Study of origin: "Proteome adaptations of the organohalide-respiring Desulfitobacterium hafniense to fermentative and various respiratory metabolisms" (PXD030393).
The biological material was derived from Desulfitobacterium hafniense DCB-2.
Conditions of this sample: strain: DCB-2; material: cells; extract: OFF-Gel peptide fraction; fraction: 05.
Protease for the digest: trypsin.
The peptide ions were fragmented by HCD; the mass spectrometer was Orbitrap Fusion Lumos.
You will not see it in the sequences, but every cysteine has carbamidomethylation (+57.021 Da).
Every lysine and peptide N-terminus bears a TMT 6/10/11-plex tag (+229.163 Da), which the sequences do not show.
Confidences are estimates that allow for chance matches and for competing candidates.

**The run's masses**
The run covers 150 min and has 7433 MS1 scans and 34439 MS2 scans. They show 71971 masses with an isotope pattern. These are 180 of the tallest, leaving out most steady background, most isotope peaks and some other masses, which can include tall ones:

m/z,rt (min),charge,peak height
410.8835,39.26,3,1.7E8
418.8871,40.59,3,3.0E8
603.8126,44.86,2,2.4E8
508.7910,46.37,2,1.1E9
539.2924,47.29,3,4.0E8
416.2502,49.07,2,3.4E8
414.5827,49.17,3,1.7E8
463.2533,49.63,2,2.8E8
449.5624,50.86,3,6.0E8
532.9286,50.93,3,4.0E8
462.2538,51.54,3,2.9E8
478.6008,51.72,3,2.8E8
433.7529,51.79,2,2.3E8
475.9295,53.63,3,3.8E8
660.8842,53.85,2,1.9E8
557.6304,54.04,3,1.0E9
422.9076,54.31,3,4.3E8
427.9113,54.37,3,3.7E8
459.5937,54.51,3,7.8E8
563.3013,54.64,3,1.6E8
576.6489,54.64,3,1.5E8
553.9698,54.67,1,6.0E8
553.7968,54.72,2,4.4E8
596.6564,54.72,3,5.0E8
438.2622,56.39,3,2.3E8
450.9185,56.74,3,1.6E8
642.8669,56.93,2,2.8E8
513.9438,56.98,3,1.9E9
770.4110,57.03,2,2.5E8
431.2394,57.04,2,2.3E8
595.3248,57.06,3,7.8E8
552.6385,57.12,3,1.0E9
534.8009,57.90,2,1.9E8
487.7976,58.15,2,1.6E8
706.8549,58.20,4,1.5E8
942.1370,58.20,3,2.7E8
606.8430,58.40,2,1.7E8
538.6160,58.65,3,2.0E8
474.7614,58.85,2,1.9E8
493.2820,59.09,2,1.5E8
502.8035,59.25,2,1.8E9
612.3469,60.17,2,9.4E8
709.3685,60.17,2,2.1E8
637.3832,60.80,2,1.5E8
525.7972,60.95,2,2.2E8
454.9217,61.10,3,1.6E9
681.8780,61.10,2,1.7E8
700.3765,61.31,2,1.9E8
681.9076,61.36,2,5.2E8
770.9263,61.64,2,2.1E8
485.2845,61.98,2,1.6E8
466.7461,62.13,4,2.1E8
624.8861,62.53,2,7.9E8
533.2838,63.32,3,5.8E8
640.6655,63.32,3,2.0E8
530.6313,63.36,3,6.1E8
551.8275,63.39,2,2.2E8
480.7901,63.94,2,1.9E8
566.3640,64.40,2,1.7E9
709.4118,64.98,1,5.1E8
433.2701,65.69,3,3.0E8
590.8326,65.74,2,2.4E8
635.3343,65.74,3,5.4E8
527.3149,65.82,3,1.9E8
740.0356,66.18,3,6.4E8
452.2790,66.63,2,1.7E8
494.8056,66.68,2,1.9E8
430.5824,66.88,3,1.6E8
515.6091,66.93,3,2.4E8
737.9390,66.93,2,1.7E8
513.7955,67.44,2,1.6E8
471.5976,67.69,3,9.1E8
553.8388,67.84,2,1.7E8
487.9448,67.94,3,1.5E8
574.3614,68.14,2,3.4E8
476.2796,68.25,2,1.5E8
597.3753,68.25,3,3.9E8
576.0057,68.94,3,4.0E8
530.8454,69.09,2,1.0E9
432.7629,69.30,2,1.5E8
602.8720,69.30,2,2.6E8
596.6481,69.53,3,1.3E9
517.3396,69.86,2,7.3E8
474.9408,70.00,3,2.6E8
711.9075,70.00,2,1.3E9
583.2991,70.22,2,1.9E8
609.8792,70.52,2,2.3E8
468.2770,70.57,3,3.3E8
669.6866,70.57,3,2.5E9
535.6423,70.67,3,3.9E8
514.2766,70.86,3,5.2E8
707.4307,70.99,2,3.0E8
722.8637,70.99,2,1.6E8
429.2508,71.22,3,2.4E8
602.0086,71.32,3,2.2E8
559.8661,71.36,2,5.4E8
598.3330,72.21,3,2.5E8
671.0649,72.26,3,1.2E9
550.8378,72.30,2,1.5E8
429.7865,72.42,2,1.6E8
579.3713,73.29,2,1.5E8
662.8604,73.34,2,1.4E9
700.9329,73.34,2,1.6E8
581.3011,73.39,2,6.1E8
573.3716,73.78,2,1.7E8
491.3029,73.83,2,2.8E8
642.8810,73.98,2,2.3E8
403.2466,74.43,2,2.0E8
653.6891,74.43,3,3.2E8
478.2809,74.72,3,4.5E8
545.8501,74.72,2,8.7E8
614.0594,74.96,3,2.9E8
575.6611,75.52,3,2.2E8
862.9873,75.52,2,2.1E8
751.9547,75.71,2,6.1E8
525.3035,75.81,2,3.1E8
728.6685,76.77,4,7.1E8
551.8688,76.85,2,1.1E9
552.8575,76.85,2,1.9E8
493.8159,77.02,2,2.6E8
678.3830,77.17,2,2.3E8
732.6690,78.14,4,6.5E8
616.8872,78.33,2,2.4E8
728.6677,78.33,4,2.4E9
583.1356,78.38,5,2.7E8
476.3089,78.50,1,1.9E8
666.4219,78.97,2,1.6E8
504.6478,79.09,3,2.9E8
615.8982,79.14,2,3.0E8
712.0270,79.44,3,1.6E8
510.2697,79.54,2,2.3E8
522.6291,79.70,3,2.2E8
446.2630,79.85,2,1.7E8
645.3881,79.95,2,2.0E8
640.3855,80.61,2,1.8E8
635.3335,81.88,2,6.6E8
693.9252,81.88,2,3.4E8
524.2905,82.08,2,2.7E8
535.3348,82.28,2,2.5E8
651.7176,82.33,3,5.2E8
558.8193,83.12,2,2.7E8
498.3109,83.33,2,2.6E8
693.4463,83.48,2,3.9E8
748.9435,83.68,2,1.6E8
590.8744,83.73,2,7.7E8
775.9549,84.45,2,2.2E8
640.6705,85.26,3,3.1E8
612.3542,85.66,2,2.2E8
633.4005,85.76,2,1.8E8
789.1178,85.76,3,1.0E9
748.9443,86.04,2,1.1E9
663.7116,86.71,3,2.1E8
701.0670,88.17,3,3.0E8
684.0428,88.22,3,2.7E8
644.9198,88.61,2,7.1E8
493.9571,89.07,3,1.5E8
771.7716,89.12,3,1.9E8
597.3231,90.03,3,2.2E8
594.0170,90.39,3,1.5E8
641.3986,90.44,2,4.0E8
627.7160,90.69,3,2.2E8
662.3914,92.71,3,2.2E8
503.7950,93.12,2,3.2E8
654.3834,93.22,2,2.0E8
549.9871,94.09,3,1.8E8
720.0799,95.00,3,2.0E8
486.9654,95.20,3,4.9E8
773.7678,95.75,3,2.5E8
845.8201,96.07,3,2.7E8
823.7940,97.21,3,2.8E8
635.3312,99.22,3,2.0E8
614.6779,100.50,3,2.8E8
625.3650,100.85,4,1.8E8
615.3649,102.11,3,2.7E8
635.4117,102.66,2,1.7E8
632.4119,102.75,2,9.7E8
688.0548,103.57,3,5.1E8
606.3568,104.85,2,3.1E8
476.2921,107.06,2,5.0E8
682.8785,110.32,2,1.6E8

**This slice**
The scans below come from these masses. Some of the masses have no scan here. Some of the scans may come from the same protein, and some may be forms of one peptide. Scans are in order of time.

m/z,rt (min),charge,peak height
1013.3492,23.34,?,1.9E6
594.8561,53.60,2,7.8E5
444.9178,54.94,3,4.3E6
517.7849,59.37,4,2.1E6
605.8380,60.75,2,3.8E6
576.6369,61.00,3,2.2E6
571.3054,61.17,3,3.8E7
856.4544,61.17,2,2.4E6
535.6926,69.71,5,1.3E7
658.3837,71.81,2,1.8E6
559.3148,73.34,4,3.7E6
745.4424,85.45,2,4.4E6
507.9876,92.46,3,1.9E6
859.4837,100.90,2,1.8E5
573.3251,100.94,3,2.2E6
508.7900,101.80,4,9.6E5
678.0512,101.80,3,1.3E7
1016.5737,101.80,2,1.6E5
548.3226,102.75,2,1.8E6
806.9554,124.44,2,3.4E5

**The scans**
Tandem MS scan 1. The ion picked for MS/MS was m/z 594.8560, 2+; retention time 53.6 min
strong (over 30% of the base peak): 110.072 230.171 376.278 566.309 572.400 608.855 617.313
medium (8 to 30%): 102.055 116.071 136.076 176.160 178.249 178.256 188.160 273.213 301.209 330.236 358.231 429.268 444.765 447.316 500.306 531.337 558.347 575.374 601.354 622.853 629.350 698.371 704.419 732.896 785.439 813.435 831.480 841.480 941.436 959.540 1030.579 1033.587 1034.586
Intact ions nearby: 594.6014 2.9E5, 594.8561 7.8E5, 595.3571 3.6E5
Candidates, best first:
1) QGSDPVK [likely]
From: Dak phosphatase (Dhaf_3837, B8FS65), if the peptide is right
Annotated peaks:
mz,ion
376.28,y_1
572.40,y_3
831.48,y_6
358.23,b_1
617.31,b_4
813.44,b_6
330.24,a_1
785.44,a_6
230.17,cleaved tag

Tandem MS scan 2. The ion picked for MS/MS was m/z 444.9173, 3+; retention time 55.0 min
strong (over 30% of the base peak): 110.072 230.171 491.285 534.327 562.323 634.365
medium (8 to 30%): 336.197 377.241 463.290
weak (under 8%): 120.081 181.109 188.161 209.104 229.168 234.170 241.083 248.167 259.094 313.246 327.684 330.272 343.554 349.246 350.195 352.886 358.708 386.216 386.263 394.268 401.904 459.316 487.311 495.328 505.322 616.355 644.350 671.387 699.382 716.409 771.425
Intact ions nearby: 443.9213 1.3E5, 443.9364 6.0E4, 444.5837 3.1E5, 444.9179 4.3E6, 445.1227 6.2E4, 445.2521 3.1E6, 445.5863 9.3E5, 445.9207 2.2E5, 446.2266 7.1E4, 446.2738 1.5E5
Candidates, best first:
1) FNAHKEE [very likely]
From: Stage 0 sporulation protein A homolog (Dhaf_1367, B8G2A5)
Annotated peaks:
mz,ion
634.37,y_3
771.43,y_4
386.22,y_4^2+
377.24,b_1
491.29,b_2
562.32,b_3
699.38,b_4
350.20,b_4^2+
259.09,y_2-18
616.36,y_3-18
349.25,a_1
463.29,a_2
534.33,a_3
671.39,a_4
181.11,internal AH-28
209.10,internal AH
459.32,internal KE-28
487.31,internal KE
495.33,internal HK
110.07,imm H
120.08,imm F
230.17,cleaved tag

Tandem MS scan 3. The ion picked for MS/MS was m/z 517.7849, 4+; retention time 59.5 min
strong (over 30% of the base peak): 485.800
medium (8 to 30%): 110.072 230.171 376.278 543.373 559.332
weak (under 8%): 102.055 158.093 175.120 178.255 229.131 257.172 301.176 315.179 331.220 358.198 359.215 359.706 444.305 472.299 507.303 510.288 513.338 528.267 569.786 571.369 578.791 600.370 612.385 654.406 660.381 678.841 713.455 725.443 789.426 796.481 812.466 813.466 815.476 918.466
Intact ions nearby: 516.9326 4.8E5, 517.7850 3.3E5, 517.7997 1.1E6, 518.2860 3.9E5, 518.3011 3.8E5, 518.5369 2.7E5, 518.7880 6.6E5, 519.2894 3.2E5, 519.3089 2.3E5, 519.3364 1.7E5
Candidates, best first:
1) TIDTEEHTAQLSHK [near certain]
From: DEAD/DEAH box helicase domain protein (Dhaf_0631, B8FV51)
Annotated peaks:
mz,ion
376.28,y_1
513.34,y_2
257.17,y_2^2+
600.37,y_3
713.46,y_4
507.30,y_7^2+
331.22,b_1
444.31,b_2
559.33,b_3
660.38,b_4
789.43,b_5
918.47,b_6
528.27,b_7^2+
578.79,b_8^2+
569.79,b_8-18^2+
102.06,imm E
110.07,imm H
230.17,cleaved tag

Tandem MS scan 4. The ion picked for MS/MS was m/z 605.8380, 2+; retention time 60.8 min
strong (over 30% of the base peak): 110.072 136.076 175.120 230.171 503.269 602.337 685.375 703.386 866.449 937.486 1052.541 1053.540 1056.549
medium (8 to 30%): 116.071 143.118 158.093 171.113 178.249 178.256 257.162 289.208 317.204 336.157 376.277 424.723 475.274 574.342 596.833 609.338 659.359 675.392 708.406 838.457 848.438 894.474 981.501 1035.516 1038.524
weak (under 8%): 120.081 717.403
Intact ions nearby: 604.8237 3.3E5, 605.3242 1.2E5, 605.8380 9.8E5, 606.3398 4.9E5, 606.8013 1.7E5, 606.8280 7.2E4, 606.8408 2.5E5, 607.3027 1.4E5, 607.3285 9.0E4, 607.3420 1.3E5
Candidates, best first:
1) SGEVTYAVR [near certain]
From: Dak phosphatase (Dhaf_3837, B8FS65)
Annotated peaks:
mz,ion
175.12,y_1
609.34,y_5
708.41,y_6
894.47,y_8
317.20,b_1
503.27,b_3
602.34,b_4
703.39,b_5
866.45,b_6
937.49,b_7
158.09,y_1-17
257.16,y_2-17
685.38,b_5-18
848.44,b_6-18
289.21,a_1
475.27,a_3
574.34,a_4
675.39,a_5
838.46,a_6
596.83,prec-18^2+
143.12,internal AV-28
171.11,internal AV
336.16,internal TYA
136.08,imm Y
230.17,cleaved tag

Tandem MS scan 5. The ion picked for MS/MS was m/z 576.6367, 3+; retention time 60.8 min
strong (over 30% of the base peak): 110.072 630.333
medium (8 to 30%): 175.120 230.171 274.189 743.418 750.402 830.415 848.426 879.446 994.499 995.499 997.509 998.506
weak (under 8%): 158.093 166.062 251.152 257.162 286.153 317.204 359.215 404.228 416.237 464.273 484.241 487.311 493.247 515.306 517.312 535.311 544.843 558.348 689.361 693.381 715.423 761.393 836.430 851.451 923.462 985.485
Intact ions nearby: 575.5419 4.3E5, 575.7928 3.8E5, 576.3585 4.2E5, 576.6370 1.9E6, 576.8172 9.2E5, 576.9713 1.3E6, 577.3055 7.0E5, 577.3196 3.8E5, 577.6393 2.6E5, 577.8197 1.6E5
Candidates, best first: unknown

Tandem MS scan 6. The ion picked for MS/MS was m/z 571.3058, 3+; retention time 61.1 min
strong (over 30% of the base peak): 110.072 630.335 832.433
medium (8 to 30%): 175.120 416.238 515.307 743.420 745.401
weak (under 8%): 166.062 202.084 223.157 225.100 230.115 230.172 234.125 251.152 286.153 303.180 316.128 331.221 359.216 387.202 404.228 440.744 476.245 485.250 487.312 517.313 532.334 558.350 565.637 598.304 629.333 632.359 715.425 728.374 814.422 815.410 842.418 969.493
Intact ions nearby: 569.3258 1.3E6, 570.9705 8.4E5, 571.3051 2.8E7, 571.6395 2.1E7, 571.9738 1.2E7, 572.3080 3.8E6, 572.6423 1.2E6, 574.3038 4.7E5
Candidates, best first:
1) EGVDLHSNNLTQR [near certain]
From: Putative transcriptional regulator, GntR family (Dhaf_3288, B8G2F6)
Annotated peaks:
mz,ion
175.12,y_1
303.18,y_2
404.23,y_3
517.31,y_4
745.40,y_6
832.43,y_7
969.49,y_8
485.25,y_8^2+
359.22,b_1
416.24,b_2
515.31,b_3
630.34,b_4
743.42,b_5
440.74,b_6^2+
598.30,b_9^2+
286.15,y_2-17
387.20,y_3-17
728.37,y_6-17
814.42,y_7-18
815.41,y_7-17
476.25,y_8-18^2+
331.22,a_1
487.31,a_3
715.43,a_5
202.08,internal SN
223.16,internal LH-28
225.10,internal HS
230.12,internal TQ
251.15,internal LH
316.13,internal SNN
110.07,imm H
230.17,cleaved tag

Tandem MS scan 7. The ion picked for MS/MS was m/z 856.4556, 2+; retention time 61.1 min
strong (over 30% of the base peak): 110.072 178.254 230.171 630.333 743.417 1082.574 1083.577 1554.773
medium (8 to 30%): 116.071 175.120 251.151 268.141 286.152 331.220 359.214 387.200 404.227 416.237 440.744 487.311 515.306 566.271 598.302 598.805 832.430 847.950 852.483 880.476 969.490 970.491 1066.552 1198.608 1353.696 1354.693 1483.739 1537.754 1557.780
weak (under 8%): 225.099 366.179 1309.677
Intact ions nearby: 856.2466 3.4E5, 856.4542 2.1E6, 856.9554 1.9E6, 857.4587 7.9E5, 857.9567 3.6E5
The same neutral mass as scan 6, in a different charge state and at about the same time. Shared peaks include scan 6's b_4, b_5, b_6^2+, b_9^2+, y_1, y_3, y_7 and y_8.
Candidates, best first:
1) EGVDLHSNNLTQR [near certain]
From: Putative transcriptional regulator, GntR family (Dhaf_3288, B8G2F6)
Annotated peaks:
mz,ion
175.12,y_1
404.23,y_3
832.43,y_7
969.49,y_8
1082.57,y_9
1353.70,y_12
359.21,b_1
416.24,b_2
515.31,b_3
630.33,b_4
743.42,b_5
880.48,b_6
440.74,b_6^2+
598.30,b_9^2+
286.15,y_2-17
387.20,y_3-17
331.22,a_1
487.31,a_3
852.48,a_6
225.10,internal HS
251.15,internal LH
366.18,internal DLH
110.07,imm H
230.17,cleaved tag
598.81,b_9^2+ 13C
970.49,y_8 13C

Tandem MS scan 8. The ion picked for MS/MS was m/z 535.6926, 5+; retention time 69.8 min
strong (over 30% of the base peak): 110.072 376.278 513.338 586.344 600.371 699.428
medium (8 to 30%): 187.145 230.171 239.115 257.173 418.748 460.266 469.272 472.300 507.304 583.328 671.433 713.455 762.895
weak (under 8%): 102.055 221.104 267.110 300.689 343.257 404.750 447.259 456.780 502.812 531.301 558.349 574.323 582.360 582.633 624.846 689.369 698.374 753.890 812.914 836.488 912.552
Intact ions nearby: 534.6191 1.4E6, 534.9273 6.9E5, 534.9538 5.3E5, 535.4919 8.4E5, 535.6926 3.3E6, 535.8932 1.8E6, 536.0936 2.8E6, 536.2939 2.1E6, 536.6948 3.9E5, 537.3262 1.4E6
Against scan 3, the neutral mass is about 606.32 Da heavier. Recurring here: that scan's y_1, y_2, y_2^2+, y_3, y_4 and y_7^2+.
Candidates, best first:
1) IENIHTIDTEEHTAQLSHK [near certain]
From: DEAD/DEAH box helicase domain protein (Dhaf_0631, B8FV51)
Annotated peaks:
mz,ion
376.28,y_1
513.34,y_2
257.17,y_2^2+
600.37,y_3
300.69,y_3^2+
713.46,y_4
912.55,y_6
456.78,y_6^2+
507.30,y_7^2+
812.91,y_12^2+
343.26,b_1
472.30,b_2
586.34,b_3
699.43,b_4
836.49,b_5
418.75,b_5^2+
469.27,b_6^2+
583.33,b_8^2+
698.37,b_10^2+
762.90,b_11^2+
582.36,y_3-18
460.27,b_6-18^2+
574.32,b_8-18^2+
624.85,b_9-18^2+
689.37,b_10-18^2+
753.89,b_11-18^2+
558.35,a_3
671.43,a_4
221.10,internal HT-18
239.12,internal HT
267.11,internal EH
102.06,imm E
110.07,imm H
230.17,cleaved tag

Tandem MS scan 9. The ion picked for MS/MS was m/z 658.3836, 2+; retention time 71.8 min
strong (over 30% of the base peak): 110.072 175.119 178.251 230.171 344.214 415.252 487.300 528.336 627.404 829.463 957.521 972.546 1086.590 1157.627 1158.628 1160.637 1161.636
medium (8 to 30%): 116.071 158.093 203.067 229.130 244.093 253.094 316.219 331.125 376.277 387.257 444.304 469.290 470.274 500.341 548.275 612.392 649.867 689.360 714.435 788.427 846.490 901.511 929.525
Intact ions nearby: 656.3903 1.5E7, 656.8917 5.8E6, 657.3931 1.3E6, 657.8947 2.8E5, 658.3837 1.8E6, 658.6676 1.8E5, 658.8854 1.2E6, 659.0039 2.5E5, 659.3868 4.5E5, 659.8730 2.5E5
Candidates, best first:
1) NALVSDQLAR [near certain]
From: DEAD/DEAH box helicase domain protein (Dhaf_0631, B8FV51)
Annotated peaks:
mz,ion
175.12,y_1
487.30,y_4
689.36,y_6
788.43,y_7
901.51,y_8
972.55,y_9
344.21,b_1
415.25,b_2
528.34,b_3
627.40,b_4
714.44,b_5
829.46,b_6
957.52,b_7
158.09,y_1-17
229.13,y_2-17
469.29,y_4-18
470.27,y_4-17
316.22,a_1
387.26,a_2
500.34,a_3
929.53,a_7
649.87,prec-17^2+
203.07,internal SD
244.09,internal DQ
331.13,internal SDQ
230.17,cleaved tag

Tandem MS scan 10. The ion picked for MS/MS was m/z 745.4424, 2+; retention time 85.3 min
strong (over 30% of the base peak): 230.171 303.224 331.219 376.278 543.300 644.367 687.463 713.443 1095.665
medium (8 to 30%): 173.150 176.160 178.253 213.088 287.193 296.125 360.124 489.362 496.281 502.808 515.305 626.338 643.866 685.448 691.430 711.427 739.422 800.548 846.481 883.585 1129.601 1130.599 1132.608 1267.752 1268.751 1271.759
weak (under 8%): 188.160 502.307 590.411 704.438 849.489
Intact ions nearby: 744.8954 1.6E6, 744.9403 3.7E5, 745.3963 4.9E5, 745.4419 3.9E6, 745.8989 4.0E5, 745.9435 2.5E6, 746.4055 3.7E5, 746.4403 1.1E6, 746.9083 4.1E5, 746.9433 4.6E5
Candidates, best first:
1) TPDM(+15.99)LPTLK [near certain]
From: Dak phosphatase (Dhaf_3837, B8FS65)
Annotated peaks:
mz,ion
376.28,y_1
489.36,y_2
590.41,y_3
687.46,y_4
800.55,y_5
331.22,b_1
543.30,b_3
883.59,y_6-64
1095.67,y_8-64
626.34,b_4-64
739.42,b_5-64
303.22,a_1
515.31,a_3
713.44,prec-64^2+
360.12,internal PDM(+15.99)
230.17,cleaved tag

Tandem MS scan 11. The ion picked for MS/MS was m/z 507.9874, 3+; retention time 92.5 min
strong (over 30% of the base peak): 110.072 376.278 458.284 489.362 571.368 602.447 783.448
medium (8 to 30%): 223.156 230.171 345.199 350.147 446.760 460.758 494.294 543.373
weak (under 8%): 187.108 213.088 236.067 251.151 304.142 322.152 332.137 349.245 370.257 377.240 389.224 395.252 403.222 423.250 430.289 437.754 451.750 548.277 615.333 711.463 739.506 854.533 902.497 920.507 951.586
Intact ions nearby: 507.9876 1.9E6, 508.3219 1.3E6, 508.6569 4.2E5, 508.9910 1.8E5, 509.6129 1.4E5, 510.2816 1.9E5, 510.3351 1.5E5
Candidates, best first:
1) DLLPDHILK [near certain]
From: Putative transcriptional regulator, GntR family (Dhaf_3288, B8G2F6)
Annotated peaks:
mz,ion
376.28,y_1
489.36,y_2
602.45,y_3
739.51,y_4
370.26,y_4^2+
854.53,y_5
951.59,y_6
345.20,b_1
458.28,b_2
571.37,b_3
783.45,b_5
920.51,b_6
460.76,b_6^2+
902.50,b_6-18
451.75,b_6-18^2+
430.29,a_2
543.37,a_3
213.09,internal PD
223.16,internal HI-28
251.15,internal HI
350.15,internal PDH
110.07,imm H
230.17,cleaved tag

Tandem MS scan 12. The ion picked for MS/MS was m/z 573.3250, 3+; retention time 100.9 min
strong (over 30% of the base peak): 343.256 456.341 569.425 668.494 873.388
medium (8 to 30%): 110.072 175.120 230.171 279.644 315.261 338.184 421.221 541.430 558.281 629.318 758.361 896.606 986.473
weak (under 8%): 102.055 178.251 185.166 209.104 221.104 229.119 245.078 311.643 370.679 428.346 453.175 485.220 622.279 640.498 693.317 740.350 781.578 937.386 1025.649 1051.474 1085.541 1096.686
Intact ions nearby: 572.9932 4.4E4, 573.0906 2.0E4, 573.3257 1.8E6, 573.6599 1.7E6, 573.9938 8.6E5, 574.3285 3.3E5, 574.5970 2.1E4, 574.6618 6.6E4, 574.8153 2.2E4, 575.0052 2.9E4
Candidates, best first:
1) LLIVLDEAHM(+15.99)YR [near certain]
From: DEAD/DEAH box helicase domain protein (Dhaf_0631, B8FV51)
Annotated peaks:
mz,ion
175.12,y_1
338.18,y_2
485.22,y_3
622.28,y_4
311.64,y_4^2+
693.32,y_5
937.39,y_7
343.26,b_1
456.34,b_2
569.43,b_3
668.49,b_4
781.58,b_5
896.61,b_6
1025.65,b_7
1096.69,b_8
421.22,y_3-64
558.28,y_4-64
279.64,y_4-64^2+
629.32,y_5-64
758.36,y_6-64
873.39,y_7-64
986.47,y_8-64
1085.54,y_9-64
315.26,a_1
428.35,a_2
541.43,a_3
640.50,a_4
209.10,internal AH
229.12,internal LD
245.08,internal DE
453.18,internal DEAH
102.06,imm E
110.07,imm H
230.17,cleaved tag

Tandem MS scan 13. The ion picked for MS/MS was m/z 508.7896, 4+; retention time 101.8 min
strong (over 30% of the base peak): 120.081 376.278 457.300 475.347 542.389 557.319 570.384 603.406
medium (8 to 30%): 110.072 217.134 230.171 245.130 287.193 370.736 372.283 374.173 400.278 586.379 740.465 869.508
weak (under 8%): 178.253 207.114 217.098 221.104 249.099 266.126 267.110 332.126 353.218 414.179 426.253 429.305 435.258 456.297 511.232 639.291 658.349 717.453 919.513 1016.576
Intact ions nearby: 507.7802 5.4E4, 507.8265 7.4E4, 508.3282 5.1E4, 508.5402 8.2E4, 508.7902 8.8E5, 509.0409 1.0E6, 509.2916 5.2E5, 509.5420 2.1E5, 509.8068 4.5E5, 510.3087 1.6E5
Candidates, best first:
1) GLGIFSDPFEHQVK [near certain]
From: DEAD/DEAH box helicase domain protein (Dhaf_0631, B8FV51)
Annotated peaks:
mz,ion
376.28,y_1
475.35,y_2
603.41,y_3
740.47,y_4
370.74,y_4^2+
869.51,y_5
435.26,y_5^2+
557.32,y_7^2+
658.35,y_9^2+
287.19,b_1
400.28,b_2
457.30,b_3
570.38,b_4
717.45,b_5
919.51,b_7
586.38,y_3-17
426.25,y_5-18^2+
372.28,a_2
429.31,a_3
542.39,a_4
1016.58,prec^2+
217.13,internal PF-28
245.13,internal PF
249.10,internal EH-18
266.13,internal HQ
267.11,internal EH
374.17,internal PFE
414.18,internal FEH
511.23,internal PFEH
639.29,internal PFEHQ
110.07,imm H
120.08,imm F
230.17,cleaved tag

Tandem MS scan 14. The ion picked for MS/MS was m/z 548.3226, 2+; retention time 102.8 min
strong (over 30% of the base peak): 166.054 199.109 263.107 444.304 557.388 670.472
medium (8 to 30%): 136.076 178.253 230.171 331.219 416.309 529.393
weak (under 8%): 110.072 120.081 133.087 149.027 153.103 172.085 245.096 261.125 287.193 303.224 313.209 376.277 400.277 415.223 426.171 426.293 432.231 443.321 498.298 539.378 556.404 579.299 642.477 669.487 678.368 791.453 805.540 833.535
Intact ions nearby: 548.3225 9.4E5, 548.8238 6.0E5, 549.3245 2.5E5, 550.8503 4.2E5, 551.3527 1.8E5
Candidates, best first:
1) TLIIYPM(+15.99) [near certain]
From: DEAD/DEAH box helicase domain protein (Dhaf_0631, B8FV51)
Annotated peaks:
mz,ion
166.05,y_1
263.11,y_2
426.17,y_3
331.22,b_1
444.30,b_2
557.39,b_3
670.47,b_4
833.54,b_5
199.11,y_2-64
245.10,y_2-18
426.29,b_2-18
539.38,b_3-18
303.22,a_1
416.31,a_2
529.39,a_3
642.48,a_4
805.54,a_5
261.13,internal YP
136.08,imm Y
230.17,cleaved tag

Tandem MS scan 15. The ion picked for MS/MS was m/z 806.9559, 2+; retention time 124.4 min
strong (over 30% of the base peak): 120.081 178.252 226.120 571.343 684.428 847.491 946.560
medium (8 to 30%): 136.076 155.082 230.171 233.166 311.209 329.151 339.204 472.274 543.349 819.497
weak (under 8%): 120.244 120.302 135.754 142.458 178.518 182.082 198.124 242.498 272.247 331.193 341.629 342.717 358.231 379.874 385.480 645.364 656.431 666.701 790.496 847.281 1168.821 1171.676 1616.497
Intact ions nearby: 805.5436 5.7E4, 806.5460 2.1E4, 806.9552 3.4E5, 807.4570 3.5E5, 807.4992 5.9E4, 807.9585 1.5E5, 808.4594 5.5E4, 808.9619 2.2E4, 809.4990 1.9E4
Candidates, best first:
1) QNVLYVPGALFY [near certain]
From: Putative transcriptional regulator, GntR family (Dhaf_3288, B8G2F6)
Annotated peaks:
mz,ion
182.08,y_1
329.15,y_2
358.23,b_1
472.27,b_2
571.34,b_3
684.43,b_4
847.49,b_5
946.56,b_6
1171.68,b_9
543.35,a_3
656.43,a_4
819.50,a_5
155.08,internal PG
226.12,internal PGA
339.20,internal PGAL
120.08,imm F
136.08,imm Y
230.17,cleaved tag

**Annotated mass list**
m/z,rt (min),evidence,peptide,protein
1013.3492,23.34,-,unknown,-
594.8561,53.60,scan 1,QGSDPVK (uncertain),"Dak phosphatase (B8FS65), if the peptide is right"
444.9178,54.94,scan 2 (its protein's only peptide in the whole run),FNAHKEE,Stage 0 sporulation protein A homolog (B8G2A5) (rests on one peptide)
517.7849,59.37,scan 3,TIDTEEHTAQLSHK,DEAD/DEAH box helicase domain protein (B8FV51)
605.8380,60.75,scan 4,SGEVTYAVR,Dak phosphatase (B8FS65)
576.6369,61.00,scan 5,unknown,-
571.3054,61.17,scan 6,EGVDLHSNNLTQR,"Putative transcriptional regulator, GntR family (B8G2F6)"
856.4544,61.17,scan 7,EGVDLHSNNLTQR,"Putative transcriptional regulator, GntR family (B8G2F6)"
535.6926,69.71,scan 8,IENIHTIDTEEHTAQLSHK,DEAD/DEAH box helicase domain protein (B8FV51)
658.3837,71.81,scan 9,NALVSDQLAR,DEAD/DEAH box helicase domain protein (B8FV51)
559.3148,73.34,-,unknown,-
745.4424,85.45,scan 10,TPDM(+15.99)LPTLK,Dak phosphatase (B8FS65)
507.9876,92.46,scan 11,DLLPDHILK,"Putative transcriptional regulator, GntR family (B8G2F6)"
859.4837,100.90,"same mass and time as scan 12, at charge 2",LLIVLDEAHM(+15.99)YR,DEAD/DEAH box helicase domain protein (B8FV51)
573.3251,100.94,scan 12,LLIVLDEAHM(+15.99)YR,DEAD/DEAH box helicase domain protein (B8FV51)
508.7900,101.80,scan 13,GLGIFSDPFEHQVK,DEAD/DEAH box helicase domain protein (B8FV51)
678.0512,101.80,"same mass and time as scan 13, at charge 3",GLGIFSDPFEHQVK,DEAD/DEAH box helicase domain protein (B8FV51)
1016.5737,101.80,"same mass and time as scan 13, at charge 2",GLGIFSDPFEHQVK,DEAD/DEAH box helicase domain protein (B8FV51)
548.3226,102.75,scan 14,TLIIYPM(+15.99),DEAD/DEAH box helicase domain protein (B8FV51)
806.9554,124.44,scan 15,QNVLYVPGALFY,"Putative transcriptional regulator, GntR family (B8G2F6)"

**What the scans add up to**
- Scans 3, 8, 9, 12, 13 and 14: 6 peptides of DEAD/DEAH box helicase domain protein (Dhaf_0631, B8FV51). These scans cover residues 91-104, 155-171, 332-343 and 1050-1068 of its 1740 residues.
- Scans 4 and 10: 2 peptides of Dak phosphatase (Dhaf_3837, B8FS65). These scans cover residues 175-183 and 458-466 of its 560 residues. Scan 1 may belong here too.
- Scans 6, 7, 11 and 15: 3 peptides of Putative transcriptional regulator, GntR family (Dhaf_3288, B8G2F6). These scans cover residues 257-269, 278-286 and 341-352 of its 386 residues.